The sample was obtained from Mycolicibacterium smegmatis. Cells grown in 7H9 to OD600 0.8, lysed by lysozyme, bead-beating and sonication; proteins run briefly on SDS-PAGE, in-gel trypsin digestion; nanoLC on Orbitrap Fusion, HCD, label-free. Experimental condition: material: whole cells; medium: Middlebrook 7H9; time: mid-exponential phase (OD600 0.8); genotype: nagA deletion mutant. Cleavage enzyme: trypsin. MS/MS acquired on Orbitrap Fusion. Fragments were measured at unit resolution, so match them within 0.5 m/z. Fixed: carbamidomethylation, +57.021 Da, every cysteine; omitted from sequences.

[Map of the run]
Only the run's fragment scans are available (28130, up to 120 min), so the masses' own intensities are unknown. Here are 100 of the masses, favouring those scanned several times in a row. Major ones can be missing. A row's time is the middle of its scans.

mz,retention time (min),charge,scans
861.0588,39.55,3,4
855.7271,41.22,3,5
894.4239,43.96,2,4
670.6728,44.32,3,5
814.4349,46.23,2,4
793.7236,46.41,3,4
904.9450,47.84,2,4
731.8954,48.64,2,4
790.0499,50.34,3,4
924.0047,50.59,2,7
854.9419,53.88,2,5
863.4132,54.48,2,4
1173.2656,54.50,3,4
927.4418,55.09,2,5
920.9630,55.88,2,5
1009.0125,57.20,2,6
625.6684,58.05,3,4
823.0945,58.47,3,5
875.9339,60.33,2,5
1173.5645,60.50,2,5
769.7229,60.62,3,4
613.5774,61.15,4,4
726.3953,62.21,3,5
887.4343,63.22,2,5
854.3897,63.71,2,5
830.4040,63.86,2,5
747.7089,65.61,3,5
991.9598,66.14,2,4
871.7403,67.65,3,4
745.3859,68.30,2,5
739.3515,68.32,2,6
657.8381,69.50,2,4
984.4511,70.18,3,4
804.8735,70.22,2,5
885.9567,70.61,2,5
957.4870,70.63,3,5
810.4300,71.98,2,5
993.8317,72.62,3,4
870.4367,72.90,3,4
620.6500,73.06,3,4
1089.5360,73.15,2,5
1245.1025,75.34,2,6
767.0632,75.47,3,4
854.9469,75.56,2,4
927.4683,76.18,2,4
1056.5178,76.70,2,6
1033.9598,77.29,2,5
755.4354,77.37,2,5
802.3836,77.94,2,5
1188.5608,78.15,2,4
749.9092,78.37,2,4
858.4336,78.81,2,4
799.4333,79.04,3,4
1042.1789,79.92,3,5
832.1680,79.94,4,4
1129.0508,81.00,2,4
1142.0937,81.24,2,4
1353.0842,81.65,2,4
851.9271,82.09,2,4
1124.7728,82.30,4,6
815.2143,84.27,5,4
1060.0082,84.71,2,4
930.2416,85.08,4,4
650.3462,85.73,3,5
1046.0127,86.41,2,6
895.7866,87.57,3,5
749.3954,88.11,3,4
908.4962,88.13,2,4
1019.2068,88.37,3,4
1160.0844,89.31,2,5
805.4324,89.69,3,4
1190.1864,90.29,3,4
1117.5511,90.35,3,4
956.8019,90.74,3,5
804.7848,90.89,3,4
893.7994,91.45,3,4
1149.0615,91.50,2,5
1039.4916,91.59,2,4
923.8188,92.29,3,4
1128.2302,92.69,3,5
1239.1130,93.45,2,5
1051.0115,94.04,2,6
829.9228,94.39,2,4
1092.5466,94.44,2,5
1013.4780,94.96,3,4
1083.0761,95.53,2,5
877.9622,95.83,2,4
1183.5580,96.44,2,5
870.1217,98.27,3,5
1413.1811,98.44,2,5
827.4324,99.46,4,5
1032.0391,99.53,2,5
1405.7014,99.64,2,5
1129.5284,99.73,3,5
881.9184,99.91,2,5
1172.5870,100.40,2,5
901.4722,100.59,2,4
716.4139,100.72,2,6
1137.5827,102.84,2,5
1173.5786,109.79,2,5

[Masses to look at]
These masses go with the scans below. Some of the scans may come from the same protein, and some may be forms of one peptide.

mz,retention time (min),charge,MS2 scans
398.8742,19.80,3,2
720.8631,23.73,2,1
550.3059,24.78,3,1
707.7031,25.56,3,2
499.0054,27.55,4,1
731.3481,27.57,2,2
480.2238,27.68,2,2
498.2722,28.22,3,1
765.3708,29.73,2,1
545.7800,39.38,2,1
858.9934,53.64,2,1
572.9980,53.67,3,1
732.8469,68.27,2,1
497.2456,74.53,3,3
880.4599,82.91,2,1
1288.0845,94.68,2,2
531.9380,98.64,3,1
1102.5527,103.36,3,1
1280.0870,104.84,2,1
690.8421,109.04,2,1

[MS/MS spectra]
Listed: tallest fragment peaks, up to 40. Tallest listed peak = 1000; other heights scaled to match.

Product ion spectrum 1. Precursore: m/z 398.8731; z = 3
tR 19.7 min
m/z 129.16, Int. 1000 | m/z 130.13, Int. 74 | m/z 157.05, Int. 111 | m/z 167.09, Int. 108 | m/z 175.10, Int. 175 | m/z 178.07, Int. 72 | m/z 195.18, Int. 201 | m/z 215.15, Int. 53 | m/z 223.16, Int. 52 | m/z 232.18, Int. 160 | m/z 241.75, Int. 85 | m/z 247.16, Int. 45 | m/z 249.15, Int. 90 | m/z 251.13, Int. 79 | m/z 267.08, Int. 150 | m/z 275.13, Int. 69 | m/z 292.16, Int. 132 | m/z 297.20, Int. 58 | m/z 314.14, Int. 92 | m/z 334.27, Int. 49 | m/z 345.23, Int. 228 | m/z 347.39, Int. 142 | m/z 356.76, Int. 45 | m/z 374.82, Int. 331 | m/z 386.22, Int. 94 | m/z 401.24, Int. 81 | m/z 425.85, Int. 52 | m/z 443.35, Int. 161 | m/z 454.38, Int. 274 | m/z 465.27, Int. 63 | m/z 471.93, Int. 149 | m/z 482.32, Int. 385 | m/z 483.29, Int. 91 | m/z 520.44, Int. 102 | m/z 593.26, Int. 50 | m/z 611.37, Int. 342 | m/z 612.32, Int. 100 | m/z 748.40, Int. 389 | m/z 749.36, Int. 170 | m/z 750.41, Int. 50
Fragment matches: 175.10 y1, 232.18 y2, 345.23 y3, 471.93 y8++, 425.85 b7++, 482.32 b8++, 157.05 y1-H2O, 215.15 y2-NH3
Putative peptide: DHVCPQLIGR
Confidence: 90%
Other contenders: none
Protein: Starvation-sensing protein RspA (MSMEG_2909, A0QWE0)

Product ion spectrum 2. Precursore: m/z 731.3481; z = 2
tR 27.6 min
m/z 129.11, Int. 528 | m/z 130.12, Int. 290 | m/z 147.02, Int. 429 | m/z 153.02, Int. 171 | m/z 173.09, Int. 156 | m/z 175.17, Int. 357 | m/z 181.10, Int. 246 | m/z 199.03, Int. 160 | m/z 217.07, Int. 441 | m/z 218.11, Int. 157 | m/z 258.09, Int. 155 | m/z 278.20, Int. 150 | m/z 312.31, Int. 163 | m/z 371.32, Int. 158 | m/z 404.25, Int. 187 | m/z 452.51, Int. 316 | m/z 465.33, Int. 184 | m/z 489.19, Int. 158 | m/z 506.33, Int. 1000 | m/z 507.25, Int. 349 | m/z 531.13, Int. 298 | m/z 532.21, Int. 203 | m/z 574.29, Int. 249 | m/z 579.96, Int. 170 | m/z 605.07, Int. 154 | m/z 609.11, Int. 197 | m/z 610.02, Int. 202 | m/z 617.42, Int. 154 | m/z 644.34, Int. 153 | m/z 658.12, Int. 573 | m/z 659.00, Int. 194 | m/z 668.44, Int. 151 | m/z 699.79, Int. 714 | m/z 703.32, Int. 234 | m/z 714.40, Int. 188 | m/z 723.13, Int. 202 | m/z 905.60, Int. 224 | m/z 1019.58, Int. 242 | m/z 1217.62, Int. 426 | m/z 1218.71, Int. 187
Fragment matches: 147.02 y1, 404.25 y4, 574.29 y6, 703.32 y7, 905.60 y9, 1019.58 y10, 1217.62 y12, 129.11 y1-H2O, 217.07 a2, 658.12 b6 or y13++, 1218.71 y12 iso1
Putative peptide: M(ox)PPTNTTEGLDAAK
Confidence: 99%
Other contenders: none
Protein: Two-component system response regulator (MSMEI_0957, I7FXE1)

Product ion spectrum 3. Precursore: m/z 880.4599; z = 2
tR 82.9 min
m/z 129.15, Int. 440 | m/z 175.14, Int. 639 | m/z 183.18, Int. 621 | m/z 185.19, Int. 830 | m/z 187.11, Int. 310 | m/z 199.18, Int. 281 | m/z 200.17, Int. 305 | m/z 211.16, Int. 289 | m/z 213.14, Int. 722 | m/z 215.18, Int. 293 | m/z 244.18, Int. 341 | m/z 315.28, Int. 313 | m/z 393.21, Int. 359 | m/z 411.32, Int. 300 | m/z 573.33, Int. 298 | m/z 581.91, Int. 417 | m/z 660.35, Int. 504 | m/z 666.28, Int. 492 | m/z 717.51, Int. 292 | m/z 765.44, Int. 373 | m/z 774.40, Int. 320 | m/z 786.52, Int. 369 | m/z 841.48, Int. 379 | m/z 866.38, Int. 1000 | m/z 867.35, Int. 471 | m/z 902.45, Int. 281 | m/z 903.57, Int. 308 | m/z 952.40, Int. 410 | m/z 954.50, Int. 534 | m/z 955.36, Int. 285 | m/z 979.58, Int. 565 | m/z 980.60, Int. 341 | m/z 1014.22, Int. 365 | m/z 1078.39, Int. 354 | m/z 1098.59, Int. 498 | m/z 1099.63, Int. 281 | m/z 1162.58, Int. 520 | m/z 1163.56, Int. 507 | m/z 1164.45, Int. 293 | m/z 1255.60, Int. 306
Fragment matches: 175.14 y1, 393.21 y3, 666.28 y6, 765.44 y7, 902.45 y8, 1163.56 y10, 660.35 y12++, 774.40 y14++, 213.14 b2, 573.33 y10-H2O++, 841.48 b8-NH3, 185.19 a2, 1164.45 y10 iso1
Putative peptide: VLLDGVFNHVGTDFAR
Confidence: 99%
Other contenders: none
Protein: Alpha-amylase 3 (MSMEG_3576, A0QY91)

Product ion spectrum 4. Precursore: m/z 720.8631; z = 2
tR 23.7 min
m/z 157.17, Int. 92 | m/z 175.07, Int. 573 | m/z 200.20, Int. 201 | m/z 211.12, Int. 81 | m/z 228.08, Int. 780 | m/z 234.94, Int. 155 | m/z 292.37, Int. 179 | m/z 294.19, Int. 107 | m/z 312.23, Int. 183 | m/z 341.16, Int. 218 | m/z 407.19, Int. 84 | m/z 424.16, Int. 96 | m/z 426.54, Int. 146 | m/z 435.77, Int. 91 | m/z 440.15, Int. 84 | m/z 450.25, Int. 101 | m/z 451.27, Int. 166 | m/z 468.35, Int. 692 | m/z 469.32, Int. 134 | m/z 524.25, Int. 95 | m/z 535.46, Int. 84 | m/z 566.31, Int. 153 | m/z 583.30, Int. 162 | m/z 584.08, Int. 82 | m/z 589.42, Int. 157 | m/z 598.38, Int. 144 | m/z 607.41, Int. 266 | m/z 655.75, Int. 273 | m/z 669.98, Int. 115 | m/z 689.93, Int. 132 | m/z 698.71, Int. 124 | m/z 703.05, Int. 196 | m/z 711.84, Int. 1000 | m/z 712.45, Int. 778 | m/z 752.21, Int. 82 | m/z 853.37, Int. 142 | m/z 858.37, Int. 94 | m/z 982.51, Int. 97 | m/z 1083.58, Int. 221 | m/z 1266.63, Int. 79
Fragment matches: 175.07 y1, 468.35 y3, 583.30 y4, 435.77 y7++, 607.41 y10++, 228.08 b2, 341.16 b3, 858.37 b8, 1266.63 b11, 157.17 y1-H2O, 450.25 y3-H2O, 451.27 y3-NH3, 566.31 y4-NH3, 853.37 y7-NH3, 982.51 y8-NH3, 598.38 y10-H2O++, 211.12 b2-NH3, 424.16 b4-H2O, 200.20 a2, 711.84 parent-H2O++, 469.32 y3 iso1
Putative peptide: LNLTETADDHRR
Confidence: 99%
Other contenders: none
Protein: Two-component system response regulator (MSMEI_0957, I7FXE1)

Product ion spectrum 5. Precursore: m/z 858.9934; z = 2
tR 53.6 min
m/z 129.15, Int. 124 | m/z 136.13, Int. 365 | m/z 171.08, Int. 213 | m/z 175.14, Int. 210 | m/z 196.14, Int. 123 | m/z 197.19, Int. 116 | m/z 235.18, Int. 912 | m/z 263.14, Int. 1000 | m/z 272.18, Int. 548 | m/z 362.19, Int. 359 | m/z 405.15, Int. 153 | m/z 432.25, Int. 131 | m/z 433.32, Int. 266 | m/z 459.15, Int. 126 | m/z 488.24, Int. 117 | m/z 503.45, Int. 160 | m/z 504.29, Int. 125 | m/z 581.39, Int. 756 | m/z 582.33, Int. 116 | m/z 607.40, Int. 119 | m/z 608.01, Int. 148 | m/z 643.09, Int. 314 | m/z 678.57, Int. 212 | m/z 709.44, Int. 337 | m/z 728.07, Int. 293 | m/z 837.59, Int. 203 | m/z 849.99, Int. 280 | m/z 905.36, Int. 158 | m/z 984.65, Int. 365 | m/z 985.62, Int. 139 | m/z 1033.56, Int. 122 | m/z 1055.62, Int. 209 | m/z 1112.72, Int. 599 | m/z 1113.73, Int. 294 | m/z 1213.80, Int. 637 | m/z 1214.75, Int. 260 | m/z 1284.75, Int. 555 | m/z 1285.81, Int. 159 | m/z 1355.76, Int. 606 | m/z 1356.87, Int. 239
Fragment matches: 175.14 y1, 272.18 y2, 581.39 y5, 709.44 y6, 837.59 y7, 984.65 y8, 1055.62 y9, 1112.72 y10, 1213.80 y11, 607.40 y11++, 1284.75 y12, 643.09 y12++, 1355.76 y13, 678.57 y13++, 728.07 y14++, 263.14 b2, 362.19 b3, 433.32 b4, 504.29 b5, 235.18 a2, 849.99 parent-H2O++, 582.33 y5 iso1, 985.62 y8 iso1, 1113.73 y10 iso1, 1214.75 y11 iso1, 1285.81 y12 iso1, 1356.87 y13 iso1
Putative peptide: YVVAATGAFQKPVIPR
Confidence: 99%
Other contenders: none
Protein: Flavin-containing monooxygenase FMO (MSMEI_1641, I7FGZ2)

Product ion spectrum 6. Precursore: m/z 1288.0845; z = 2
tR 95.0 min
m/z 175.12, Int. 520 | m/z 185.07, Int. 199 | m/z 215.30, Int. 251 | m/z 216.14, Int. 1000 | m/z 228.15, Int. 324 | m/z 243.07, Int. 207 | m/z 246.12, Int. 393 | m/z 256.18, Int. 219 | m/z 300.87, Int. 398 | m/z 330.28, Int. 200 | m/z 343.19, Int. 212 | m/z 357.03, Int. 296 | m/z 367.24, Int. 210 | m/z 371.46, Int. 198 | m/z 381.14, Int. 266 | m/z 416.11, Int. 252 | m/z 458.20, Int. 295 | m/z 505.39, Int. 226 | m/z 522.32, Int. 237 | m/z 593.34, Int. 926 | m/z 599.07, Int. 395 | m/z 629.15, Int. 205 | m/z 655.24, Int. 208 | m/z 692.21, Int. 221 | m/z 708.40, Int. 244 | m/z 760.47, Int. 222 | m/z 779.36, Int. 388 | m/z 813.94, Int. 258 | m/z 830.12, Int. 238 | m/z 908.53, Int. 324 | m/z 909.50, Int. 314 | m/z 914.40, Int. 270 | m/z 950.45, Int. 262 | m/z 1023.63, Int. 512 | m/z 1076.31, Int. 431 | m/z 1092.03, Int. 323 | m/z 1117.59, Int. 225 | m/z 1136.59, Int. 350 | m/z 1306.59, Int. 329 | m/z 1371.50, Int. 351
Fragment matches: 175.12 y1, 246.12 y2, 522.32 y4, 593.34 y5, 708.40 y6, 779.36 y7, 908.53 y8, 1023.63 y9, 1136.59 y10, 216.14 b2, 458.20 b4, 629.15 b6, 228.15 y2-H2O
Putative peptide: TNIENGDANYLSM(ox)LDEADAYIAR
Confidence: 99%
Other contenders: none
Protein: Flavin-containing monooxygenase FMO (MSMEI_1641, I7FGZ2)

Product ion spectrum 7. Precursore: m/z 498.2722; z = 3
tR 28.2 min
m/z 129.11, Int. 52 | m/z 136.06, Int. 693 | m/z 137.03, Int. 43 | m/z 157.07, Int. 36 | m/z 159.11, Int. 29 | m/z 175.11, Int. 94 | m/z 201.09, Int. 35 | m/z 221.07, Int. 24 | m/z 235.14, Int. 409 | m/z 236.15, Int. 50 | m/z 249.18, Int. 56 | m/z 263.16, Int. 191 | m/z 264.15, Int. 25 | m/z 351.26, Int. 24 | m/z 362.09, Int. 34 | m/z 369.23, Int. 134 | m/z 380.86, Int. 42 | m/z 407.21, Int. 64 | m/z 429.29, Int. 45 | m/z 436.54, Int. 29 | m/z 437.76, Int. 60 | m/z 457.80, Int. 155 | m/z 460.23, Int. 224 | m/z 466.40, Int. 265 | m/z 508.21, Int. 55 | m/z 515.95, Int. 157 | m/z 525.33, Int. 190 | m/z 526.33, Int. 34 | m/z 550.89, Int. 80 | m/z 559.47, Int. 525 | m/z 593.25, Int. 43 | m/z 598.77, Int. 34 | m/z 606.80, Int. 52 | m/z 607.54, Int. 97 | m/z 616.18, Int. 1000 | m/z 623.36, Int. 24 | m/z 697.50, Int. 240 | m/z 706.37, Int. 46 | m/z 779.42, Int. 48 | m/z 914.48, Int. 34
Fragment matches: 175.11 y1, 369.23 y3, 525.33 y4, 437.76 y7++, 466.40 y8++, 515.95 y9++, 559.47 y10++, 616.18 y11++, 697.50 y12++, 263.16 b2, 157.07 y1-H2O, 351.26 y3-H2O, 508.21 y4-NH3, 623.36 y5-NH3, 914.48 y8-NH3, 235.14 a2, 136.06 Y immonium, 526.33 y4 iso1
Putative peptide: VYLSVGPHDRPPR
Confidence: 99%
Other contenders: none
Protein: Flavin-containing monooxygenase FMO (MSMEI_1641, I7FGZ2)

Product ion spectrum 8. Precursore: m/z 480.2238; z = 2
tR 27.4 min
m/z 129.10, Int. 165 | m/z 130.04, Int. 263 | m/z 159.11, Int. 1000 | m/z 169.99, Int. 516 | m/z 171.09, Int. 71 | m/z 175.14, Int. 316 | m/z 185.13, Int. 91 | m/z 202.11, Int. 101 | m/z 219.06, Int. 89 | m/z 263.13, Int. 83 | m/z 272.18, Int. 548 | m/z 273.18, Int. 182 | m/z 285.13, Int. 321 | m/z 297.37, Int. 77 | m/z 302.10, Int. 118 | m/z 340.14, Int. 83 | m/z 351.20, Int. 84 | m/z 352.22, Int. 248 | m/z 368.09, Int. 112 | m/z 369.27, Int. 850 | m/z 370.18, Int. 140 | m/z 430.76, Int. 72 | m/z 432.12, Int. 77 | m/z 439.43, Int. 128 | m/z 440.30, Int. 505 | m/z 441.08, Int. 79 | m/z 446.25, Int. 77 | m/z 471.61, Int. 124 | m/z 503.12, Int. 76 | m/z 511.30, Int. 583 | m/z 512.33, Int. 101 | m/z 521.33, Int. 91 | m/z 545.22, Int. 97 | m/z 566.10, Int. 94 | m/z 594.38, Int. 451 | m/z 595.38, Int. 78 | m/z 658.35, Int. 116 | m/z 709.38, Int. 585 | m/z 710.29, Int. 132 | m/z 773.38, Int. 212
Fragment matches: 175.14 y1, 272.18 y2, 369.27 y3, 440.30 y4, 511.30 y5, 658.35 y6, 773.38 y7, 302.10 b2, 351.20 y3-H2O, 352.22 y3-NH3, 432.12 b3-NH3, 503.12 b4-NH3, 370.18 y3 iso1, 512.33 y5 iso1
Putative peptide: WDM(ox)AAPPR
Confidence: 99%
Other contenders: none
Protein: Flavin-containing monooxygenase FMO (MSMEI_1641, I7FGZ2)

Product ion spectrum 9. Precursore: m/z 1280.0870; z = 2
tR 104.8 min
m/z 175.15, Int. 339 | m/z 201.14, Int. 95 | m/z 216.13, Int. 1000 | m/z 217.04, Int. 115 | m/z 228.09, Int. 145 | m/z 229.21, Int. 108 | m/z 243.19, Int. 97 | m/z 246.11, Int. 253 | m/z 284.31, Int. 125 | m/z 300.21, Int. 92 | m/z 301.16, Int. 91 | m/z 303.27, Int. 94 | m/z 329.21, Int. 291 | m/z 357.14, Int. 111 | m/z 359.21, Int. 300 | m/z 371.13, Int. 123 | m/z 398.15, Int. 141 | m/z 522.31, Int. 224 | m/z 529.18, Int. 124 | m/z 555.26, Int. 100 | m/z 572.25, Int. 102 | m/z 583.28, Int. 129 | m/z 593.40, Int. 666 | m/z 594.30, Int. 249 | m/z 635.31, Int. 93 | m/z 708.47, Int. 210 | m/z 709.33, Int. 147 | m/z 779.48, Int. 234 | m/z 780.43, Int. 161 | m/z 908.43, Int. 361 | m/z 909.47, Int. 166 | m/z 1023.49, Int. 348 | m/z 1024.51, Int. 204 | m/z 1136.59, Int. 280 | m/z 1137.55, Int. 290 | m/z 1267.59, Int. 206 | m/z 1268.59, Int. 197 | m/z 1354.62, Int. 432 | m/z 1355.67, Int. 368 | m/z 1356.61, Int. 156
Against scan 6, the neutral mass is about 15.99 Da lighter. The peaks in common include that scan's y2, y4, y5, y6, y7, y8, y9 and y10.
Fragment matches: 175.15 y1, 246.11 y2, 359.21 y3, 522.31 y4, 593.40 y5, 708.47 y6, 779.48 y7, 908.43 y8, 1023.49 y9, 1136.59 y10, 1267.59 y11, 1354.62 y12, 216.13 b2, 329.21 b3, 572.25 b5, 228.09 y2-H2O, 555.26 b5-NH3, 594.30 y5 iso1, 909.47 y8 iso1, 1024.51 y9 iso1, 1268.59 y11 iso1, 1355.67 y12 iso1
Putative peptide: TNIENGDANYLSMLDEADAYIAR
Confidence: 99%
Other contenders: none
Protein: Flavin-containing monooxygenase FMO (MSMEI_1641, I7FGZ2)

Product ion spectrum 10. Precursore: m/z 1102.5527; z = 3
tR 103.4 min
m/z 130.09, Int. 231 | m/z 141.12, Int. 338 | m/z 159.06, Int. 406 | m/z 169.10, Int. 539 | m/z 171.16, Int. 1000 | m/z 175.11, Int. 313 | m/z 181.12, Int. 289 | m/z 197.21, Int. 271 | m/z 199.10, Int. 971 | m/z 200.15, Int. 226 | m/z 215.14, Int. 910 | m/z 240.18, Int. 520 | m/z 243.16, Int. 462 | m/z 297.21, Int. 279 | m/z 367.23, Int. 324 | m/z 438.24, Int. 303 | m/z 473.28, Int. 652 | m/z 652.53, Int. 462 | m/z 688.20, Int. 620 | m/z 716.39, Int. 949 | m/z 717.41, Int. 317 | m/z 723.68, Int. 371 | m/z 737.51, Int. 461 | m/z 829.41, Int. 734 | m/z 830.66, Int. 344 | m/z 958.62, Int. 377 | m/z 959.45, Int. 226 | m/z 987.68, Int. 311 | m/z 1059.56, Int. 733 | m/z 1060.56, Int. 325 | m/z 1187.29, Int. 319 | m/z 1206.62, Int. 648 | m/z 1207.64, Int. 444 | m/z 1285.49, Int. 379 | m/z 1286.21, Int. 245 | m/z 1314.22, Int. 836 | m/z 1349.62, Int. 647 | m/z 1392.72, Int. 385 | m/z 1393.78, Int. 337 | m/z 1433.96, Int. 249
Fragment matches: 175.11 y1, 473.28 y4, 716.39 y7, 829.41 y8, 958.62 y9, 1059.56 y10, 1206.62 y11, 1392.72 y12, 1187.29 y22++, 1285.49 y24++, 1349.62 y26++, 243.16 b2, 737.51 b8, 215.14 a2, 159.06 W immonium, 717.41 y7 iso1, 959.45 y9 iso1, 1060.56 y10 iso1, 1207.64 y11 iso1, 1393.78 y12 iso1
Putative peptide: ELPTPAAGPVGITATHDDAVWFTEIGADQLGR
Confidence: 90%
Other contenders: none
Protein: Virginiamycin B lyase (vgb, A0R1Y1)

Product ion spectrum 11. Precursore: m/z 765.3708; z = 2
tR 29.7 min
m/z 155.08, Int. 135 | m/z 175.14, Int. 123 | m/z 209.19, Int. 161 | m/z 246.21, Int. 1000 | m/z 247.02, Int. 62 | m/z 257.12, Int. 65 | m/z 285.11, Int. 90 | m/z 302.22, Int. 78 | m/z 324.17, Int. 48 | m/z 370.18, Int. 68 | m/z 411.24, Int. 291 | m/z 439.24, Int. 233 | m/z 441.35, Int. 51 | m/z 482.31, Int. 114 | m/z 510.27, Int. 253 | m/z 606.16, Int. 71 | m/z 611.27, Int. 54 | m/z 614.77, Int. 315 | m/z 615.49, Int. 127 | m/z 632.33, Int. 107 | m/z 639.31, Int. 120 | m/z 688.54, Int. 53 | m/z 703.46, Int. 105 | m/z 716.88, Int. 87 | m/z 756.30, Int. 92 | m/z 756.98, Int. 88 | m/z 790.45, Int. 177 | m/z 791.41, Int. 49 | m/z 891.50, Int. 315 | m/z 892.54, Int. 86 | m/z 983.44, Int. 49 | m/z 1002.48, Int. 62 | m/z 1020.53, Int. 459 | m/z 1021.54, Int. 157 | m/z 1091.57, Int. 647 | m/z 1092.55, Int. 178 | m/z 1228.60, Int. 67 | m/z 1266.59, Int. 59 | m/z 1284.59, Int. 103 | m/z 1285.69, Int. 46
Fragment matches: 175.14 y1, 246.21 y2, 632.33 y6, 703.46 y7, 790.45 y8, 891.50 y9, 1020.53 y10, 1091.57 y11, 1228.60 y12, 614.77 y12++, 688.54 y13++, 716.88 y14++, 155.08 b2, 302.22 b3, 439.24 b4, 510.27 b5, 639.31 b6, 1284.59 b13, 1002.48 y10-H2O, 285.11 b3-NH3, 1266.59 b13-H2O, 411.24 a4, 482.31 a5, 611.27 a6, 756.30 parent-H2O++, 791.41 y8 iso1, 892.54 y9 iso1, 1021.54 y10 iso1, 1092.55 y11 iso1, 1285.69 b13 iso1
Putative peptide: PGFHAETSAGTIDAR
Confidence: 99%
Other contenders: none
Protein: Flavin-containing monooxygenase FMO (MSMEI_1641, I7FGZ2)

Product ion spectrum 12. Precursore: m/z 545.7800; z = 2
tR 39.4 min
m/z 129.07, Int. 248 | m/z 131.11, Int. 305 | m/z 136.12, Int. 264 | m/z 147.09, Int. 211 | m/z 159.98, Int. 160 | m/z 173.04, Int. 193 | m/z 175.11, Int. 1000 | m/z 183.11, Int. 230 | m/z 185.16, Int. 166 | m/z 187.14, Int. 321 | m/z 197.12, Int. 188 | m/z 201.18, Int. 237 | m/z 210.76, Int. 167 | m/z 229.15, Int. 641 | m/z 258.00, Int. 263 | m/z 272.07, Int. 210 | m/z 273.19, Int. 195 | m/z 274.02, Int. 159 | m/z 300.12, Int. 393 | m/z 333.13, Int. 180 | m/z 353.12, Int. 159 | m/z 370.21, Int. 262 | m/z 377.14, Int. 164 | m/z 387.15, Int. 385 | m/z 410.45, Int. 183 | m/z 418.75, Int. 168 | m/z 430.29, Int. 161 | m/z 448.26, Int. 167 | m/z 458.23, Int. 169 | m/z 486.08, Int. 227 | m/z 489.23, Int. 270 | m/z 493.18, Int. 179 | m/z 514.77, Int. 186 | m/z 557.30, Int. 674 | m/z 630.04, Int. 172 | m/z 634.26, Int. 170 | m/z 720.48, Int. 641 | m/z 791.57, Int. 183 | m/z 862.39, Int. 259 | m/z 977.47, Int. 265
Fragment matches: 175.11 y1, 387.15 y3, 557.30 y5, 720.48 y6, 862.39 y8, 977.47 y9, 489.23 y9++, 229.15 b2, 300.12 b3, 370.21 y3-NH3, 353.12 b4-H2O, 201.18 a2, 272.07 a3 or y2-H2O, 136.12 Y immonium
Putative peptide: LDAAYAVPDR
Confidence: 99%
Other contenders: none
Protein: Alpha-amylase 3 (MSMEG_3576, A0QY91)

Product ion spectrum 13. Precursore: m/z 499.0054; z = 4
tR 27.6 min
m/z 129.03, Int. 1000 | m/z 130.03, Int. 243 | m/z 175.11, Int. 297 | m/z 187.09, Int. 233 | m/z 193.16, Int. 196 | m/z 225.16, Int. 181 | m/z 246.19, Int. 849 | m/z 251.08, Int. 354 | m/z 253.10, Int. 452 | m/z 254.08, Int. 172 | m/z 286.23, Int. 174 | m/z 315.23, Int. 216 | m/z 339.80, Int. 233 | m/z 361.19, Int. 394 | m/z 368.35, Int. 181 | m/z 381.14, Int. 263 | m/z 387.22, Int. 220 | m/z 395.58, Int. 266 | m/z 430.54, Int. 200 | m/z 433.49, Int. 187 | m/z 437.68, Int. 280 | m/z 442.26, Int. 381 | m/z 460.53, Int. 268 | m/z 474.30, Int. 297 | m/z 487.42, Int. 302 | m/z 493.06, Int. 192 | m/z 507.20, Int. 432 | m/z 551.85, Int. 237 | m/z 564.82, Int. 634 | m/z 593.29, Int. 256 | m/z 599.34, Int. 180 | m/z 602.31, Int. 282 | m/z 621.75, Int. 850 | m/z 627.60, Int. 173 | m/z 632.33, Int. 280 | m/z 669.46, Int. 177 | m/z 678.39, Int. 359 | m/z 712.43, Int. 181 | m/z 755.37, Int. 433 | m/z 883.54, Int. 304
Against scan 11, the neutral mass is about 463.27 Da heavier. The peaks in common include scan 11's y1, y2 and y6.
Fragment matches: 175.11 y1, 246.19 y2, 361.19 y3, 474.30 y4, 632.33 y6, 627.60 y18+++, 251.08 b2, 487.42 b9++, 551.85 b10++, 368.35 b10+++, 602.31 b11++, 593.29 b11-H2O++
Putative peptide: IHGRPGFHAETSAGTIDAR
Confidence: 99%
Other contenders: none
Protein: Flavin-containing monooxygenase FMO (MSMEI_1641, I7FGZ2)

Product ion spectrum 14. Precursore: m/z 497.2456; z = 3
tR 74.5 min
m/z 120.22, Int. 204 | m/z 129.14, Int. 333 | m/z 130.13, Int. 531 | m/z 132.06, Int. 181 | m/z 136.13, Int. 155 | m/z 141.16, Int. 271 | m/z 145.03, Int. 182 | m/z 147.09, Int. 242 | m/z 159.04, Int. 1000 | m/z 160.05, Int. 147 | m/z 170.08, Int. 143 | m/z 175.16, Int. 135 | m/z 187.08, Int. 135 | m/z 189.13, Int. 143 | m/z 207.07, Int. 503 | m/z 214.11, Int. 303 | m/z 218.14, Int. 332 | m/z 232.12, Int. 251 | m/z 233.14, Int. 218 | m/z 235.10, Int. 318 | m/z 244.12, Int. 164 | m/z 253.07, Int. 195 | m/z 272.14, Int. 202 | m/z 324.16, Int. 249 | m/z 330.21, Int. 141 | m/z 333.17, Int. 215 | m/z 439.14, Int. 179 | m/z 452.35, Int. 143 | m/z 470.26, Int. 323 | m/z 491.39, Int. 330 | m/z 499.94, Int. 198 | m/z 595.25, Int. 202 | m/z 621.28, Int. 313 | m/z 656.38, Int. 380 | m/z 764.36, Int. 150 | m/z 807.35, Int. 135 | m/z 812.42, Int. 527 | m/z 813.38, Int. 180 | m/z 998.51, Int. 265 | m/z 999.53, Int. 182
Fragment matches: 147.09 y1, 218.14 y2, 333.17 y3, 470.26 y4, 656.38 y5, 812.42 y7, 998.51 y8, 499.94 y8++, 145.03 b2, 232.12 b3, 129.14 y1-H2O, 130.13 y1-NH3, 214.11 b3-H2O, 491.39 parent-H2O+++, 120.22 F immonium, 159.04 W immonium, 813.38 y7 iso1, 999.53 y8 iso1
Putative peptide: GSSFLWGVWHDAK
Confidence: 99%
Other contenders: none
Protein: Flavin-containing monooxygenase FMO (MSMEI_1641, I7FGZ2)

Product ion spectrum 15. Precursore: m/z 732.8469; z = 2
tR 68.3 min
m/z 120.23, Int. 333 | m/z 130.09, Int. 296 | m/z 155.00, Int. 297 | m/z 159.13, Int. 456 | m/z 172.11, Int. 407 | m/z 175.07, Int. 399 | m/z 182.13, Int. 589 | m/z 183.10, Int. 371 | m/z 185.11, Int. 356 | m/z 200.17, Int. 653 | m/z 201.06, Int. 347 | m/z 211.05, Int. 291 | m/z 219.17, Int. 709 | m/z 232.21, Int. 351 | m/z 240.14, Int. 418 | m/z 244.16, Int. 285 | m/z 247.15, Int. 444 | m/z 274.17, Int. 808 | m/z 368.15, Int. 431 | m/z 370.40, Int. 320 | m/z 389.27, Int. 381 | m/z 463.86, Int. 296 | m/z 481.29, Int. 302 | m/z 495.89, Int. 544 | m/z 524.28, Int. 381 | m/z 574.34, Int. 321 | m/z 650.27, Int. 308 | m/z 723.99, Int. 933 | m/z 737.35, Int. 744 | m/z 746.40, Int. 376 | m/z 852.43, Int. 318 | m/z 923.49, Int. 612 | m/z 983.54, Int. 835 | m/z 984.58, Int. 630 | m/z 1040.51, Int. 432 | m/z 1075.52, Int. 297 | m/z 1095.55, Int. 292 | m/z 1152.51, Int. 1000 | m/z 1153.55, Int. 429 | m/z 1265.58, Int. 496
Fragment matches: 175.07 y1, 650.27 y5, 737.35 y6, 852.43 y7, 923.49 y8, 1095.55 y10, 1152.51 y11, 1265.58 y12, 200.17 b2, 182.13 b2-H2O, 524.28 b6-H2O, 172.11 a2, 723.99 parent-H2O++, 120.23 F immonium, 159.13 W immonium, 1153.55 y11 iso1
Putative peptide: QALGGDADSAAWFR
Confidence: 99%
Other contenders: none
Protein: Alpha-amylase 3 (MSMEG_3576, A0QY91)

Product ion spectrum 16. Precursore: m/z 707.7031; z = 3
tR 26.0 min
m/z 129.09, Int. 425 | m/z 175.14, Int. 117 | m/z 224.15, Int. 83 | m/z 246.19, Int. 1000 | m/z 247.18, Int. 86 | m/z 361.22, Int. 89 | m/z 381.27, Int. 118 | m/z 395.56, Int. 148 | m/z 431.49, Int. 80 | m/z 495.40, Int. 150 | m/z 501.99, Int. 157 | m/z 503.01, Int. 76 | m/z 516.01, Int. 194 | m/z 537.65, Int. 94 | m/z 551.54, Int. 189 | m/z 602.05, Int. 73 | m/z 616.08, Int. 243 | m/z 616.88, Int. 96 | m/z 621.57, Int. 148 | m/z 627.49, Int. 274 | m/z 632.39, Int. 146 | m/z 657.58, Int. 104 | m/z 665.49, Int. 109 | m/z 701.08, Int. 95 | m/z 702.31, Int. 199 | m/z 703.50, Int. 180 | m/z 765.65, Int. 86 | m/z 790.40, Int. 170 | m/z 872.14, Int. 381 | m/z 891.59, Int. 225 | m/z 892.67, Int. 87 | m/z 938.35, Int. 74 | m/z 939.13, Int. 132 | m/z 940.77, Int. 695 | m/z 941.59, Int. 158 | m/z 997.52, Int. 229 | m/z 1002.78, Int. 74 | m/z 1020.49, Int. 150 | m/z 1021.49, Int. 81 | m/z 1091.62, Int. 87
Relative to scan 13, this peptide measures about 128.09 Da heavier. Shared peaks include scan 13's y1, y2, y3, y6 and y18+++. Moved by the same mass, divided by the ion's charge: that scan's b9++ to 551.54 (b10++ here), b10++ to 616.08 (b11++ here).
Fragment matches: 175.14 y1, 246.19 y2, 361.22 y3, 632.39 y6, 790.40 y8, 891.59 y9, 1020.49 y10, 1091.62 y11, 872.14 y17++, 940.77 y18++, 627.49 y18+++, 516.01 b9++, 551.54 b10++, 616.08 b11++, 938.35 b18++, 501.99 y10-H2O++, 224.15 b2-H2O, 657.58 b12-H2O++, 701.08 b13-H2O++, 765.65 y15++ or b15-NH3++, 892.67 y9 iso1, 1021.49 y10 iso1
Putative peptide: KIHGRPGFHAETSAGTIDAR
Confidence: 99%
Other contenders: none
Protein: Flavin-containing monooxygenase FMO (MSMEI_1641, I7FGZ2)

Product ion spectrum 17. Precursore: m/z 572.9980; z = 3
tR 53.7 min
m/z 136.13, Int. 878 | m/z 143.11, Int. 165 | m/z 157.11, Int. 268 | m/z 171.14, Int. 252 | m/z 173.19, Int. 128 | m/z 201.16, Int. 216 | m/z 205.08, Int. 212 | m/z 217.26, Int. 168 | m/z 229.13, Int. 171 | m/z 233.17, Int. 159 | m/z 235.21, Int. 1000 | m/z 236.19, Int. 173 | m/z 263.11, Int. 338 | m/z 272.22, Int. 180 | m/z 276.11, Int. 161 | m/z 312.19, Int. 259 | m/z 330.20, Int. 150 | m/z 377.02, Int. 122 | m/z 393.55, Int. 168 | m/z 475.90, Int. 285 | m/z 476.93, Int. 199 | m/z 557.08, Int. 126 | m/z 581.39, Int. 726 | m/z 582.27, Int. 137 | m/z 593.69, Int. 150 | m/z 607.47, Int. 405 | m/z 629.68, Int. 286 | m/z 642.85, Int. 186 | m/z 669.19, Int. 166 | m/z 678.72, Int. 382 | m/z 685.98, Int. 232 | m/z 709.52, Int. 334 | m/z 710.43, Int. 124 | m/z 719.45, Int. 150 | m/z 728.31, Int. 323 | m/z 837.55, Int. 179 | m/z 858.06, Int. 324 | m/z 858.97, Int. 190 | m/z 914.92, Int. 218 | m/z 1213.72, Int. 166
Same neutral mass as scan 5, at another charge and at about the same time. The peaks in common include that scan's y5, y6, y7, y11, y11++, y12++, y13++ and y14++.
Fragment matches: 272.22 y2, 581.39 y5, 709.52 y6, 837.55 y7, 557.08 y10++, 1213.72 y11, 607.47 y11++, 642.85 y12++, 678.72 y13++, 728.31 y14++, 263.11 b2, 217.26 b4++, 157.11 y1-H2O, 235.21 a2, 136.13 Y immonium, 582.27 y5 iso1, 710.43 y6 iso1
Putative peptide: YVVAATGAFQKPVIPR
Confidence: 99%
Other contenders: none
Protein: Flavin-containing monooxygenase FMO (MSMEI_1641, I7FGZ2)

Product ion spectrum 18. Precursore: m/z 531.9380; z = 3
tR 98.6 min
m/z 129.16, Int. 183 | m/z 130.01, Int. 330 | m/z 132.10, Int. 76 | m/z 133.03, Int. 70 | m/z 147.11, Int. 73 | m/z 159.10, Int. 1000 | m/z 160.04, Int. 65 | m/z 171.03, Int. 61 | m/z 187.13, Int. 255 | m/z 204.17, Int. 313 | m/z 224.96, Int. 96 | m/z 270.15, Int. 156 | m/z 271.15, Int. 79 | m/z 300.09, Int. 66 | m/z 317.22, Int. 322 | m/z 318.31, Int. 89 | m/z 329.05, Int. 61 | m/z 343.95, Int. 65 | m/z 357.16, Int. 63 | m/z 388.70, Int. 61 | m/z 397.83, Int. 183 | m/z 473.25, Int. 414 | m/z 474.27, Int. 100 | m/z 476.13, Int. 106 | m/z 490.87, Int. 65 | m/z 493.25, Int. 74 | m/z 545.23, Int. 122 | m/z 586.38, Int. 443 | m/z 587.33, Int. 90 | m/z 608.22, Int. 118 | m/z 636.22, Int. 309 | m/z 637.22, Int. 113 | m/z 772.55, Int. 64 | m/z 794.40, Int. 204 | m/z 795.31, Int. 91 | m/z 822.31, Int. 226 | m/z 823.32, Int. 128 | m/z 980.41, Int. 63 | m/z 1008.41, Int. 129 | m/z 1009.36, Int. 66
Fragment matches: 147.11 y1, 204.17 y2, 317.22 y3, 473.25 y5, 586.38 y6, 772.55 y7, 329.05 b3, 476.13 b4, 636.22 b5, 822.31 b6, 1008.41 b7, 129.16 y1-H2O, 187.13 y2-NH3, 300.09 y3-NH3, 608.22 a5, 159.10 W immonium, 474.27 y5 iso1, 587.33 y6 iso1, 637.22 b5 iso1, 823.32 b6 iso1, 1009.36 b7 iso1
Putative peptide: GRDFCWWLGVLGK
Confidence: 99%
Other contenders: none
Protein: Flavin-containing monooxygenase FMO (MSMEI_1641, I7FGZ2)

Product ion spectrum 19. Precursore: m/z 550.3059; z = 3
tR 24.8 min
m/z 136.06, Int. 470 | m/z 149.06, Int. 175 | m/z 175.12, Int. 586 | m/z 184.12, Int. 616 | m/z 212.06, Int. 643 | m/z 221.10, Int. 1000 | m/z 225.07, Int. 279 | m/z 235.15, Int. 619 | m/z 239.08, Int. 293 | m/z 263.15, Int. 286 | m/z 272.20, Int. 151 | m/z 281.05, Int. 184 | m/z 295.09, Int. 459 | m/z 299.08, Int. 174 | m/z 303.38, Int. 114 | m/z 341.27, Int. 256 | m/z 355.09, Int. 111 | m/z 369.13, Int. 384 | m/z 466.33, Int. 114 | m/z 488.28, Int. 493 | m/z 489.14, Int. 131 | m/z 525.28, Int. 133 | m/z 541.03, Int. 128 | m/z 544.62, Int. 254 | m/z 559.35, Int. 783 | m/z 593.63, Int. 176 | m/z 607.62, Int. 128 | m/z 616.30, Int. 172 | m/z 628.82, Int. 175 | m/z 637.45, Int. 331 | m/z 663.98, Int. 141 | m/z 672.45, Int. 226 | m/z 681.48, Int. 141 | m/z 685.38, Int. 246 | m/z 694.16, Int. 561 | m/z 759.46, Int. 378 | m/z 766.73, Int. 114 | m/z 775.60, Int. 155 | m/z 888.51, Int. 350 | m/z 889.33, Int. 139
Compared with scan 7, the neutral mass is about 156.10 Da heavier. The peaks in common include scan 7's b2 and y1. Shifted by that mass, divided by the ion's charge: scan 7's y3 to 525.28 (y4 here), y4 to 681.48 (y5 here), y10++ to 637.45 (y11++ here), y11++ to 694.16 (y12++ here), y12++ to 775.60 (y13++ here).
Fragment matches: 175.12 y1, 525.28 y4, 681.48 y5, 341.27 y5++, 637.45 y11++, 694.16 y12++, 775.60 y13++, 263.15 b2, 235.15 a2, 136.06 Y immonium
Putative peptide: VYLSVGPHDRPPRR
Confidence: 99%
Other contenders: none
Protein: Flavin-containing monooxygenase FMO (MSMEI_1641, I7FGZ2)

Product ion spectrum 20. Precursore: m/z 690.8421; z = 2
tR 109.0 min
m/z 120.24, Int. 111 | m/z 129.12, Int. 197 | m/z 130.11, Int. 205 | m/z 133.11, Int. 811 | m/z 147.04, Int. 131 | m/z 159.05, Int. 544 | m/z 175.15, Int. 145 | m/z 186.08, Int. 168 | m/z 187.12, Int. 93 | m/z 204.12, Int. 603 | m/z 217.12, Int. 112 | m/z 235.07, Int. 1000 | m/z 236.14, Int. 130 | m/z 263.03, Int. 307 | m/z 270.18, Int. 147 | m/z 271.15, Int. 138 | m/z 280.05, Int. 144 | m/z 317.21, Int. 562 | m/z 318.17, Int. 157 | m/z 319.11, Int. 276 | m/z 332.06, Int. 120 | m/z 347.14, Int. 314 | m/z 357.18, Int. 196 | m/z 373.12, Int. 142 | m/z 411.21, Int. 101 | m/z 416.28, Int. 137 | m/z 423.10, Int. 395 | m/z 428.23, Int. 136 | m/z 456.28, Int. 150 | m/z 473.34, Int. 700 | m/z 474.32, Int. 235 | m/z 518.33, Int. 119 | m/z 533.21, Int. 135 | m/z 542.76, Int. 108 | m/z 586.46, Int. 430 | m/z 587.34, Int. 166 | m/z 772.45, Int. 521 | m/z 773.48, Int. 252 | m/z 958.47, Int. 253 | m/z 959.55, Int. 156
Relative to scan 18, the neutral mass is about 213.12 Da lighter. The peaks in common include that scan's y1, y2, y3, y5, y6 and y7. Shifted by that mass: that scan's b4 to 263.03 (b2 here), b5 to 423.10 (b3 here).
Fragment matches: 147.04 y1, 204.12 y2, 317.21 y3, 416.28 y4, 473.34 y5, 586.46 y6, 772.45 y7, 958.47 y8, 263.03 b2, 423.10 b3, 129.12 y1-H2O, 130.11 y1-NH3, 186.08 y2-H2O, 456.28 y5-NH3, 235.07 a2, 159.05 W immonium, 474.32 y5 iso1, 587.34 y6 iso1, 773.48 y7 iso1, 959.55 y8 iso1
Putative peptide: DFCWWLGVLGK
Confidence: 99%
Other contenders: none
Protein: Flavin-containing monooxygenase FMO (MSMEI_1641, I7FGZ2)

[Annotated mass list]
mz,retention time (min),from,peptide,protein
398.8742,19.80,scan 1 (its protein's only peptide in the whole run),DHVCPQLIGR,Starvation-sensing protein RspA (A0QWE0) (rests on one peptide)
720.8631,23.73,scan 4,LNLTETADDHRR,Two-component system response regulator (I7FXE1)
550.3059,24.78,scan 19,VYLSVGPHDRPPRR,Flavin-containing monooxygenase FMO (I7FGZ2)
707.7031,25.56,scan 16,KIHGRPGFHAETSAGTIDAR,Flavin-containing monooxygenase FMO (I7FGZ2)
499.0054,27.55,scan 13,IHGRPGFHAETSAGTIDAR,Flavin-containing monooxygenase FMO (I7FGZ2)
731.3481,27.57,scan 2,M(ox)PPTNTTEGLDAAK,Two-component system response regulator (I7FXE1)
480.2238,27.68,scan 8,WDM(ox)AAPPR,Flavin-containing monooxygenase FMO (I7FGZ2)
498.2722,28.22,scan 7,VYLSVGPHDRPPR,Flavin-containing monooxygenase FMO (I7FGZ2)
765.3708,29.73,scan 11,PGFHAETSAGTIDAR,Flavin-containing monooxygenase FMO (I7FGZ2)
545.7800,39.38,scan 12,LDAAYAVPDR,Alpha-amylase 3 (A0QY91)
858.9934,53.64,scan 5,YVVAATGAFQKPVIPR,Flavin-containing monooxygenase FMO (I7FGZ2)
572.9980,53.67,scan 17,YVVAATGAFQKPVIPR,Flavin-containing monooxygenase FMO (I7FGZ2)
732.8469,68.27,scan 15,QALGGDADSAAWFR,Alpha-amylase 3 (A0QY91)
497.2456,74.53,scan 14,GSSFLWGVWHDAK,Flavin-containing monooxygenase FMO (I7FGZ2)
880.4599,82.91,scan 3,VLLDGVFNHVGTDFAR,Alpha-amylase 3 (A0QY91)
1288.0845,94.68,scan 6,TNIENGDANYLSM(ox)LDEADAYIAR,Flavin-containing monooxygenase FMO (I7FGZ2)
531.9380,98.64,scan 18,GRDFCWWLGVLGK,Flavin-containing monooxygenase FMO (I7FGZ2)
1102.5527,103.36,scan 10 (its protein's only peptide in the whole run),ELPTPAAGPVGITATHDDAVWFTEIGADQLGR,vgb (rests on one peptide)
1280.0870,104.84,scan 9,TNIENGDANYLSMLDEADAYIAR,Flavin-containing monooxygenase FMO (I7FGZ2)
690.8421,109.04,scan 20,DFCWWLGVLGK,Flavin-containing monooxygenase FMO (I7FGZ2)

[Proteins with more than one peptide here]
- Scans 2 and 4: 2 peptides of Two-component system response regulator (MSMEI_0957, I7FXE1). These scans cover residues 58-71 and 195-206 of its 217 residues.
- Scans 3, 12 and 15: 3 peptides of Alpha-amylase 3 (MSMEG_3576, A0QY91). These scans cover residues 100-115, 118-131 and 177-186 of its 435 residues.
- Scans 5, 6, 7, 8, 9, 11, 13, 14, 16, 17, 18, 19 and 20: 11 peptides of Flavin-containing monooxygenase FMO (MSMEI_1641, I7FGZ2). These scans cover residues 106-141, 191-204, 207-227, 277-299 and 385-397 of its 421 residues.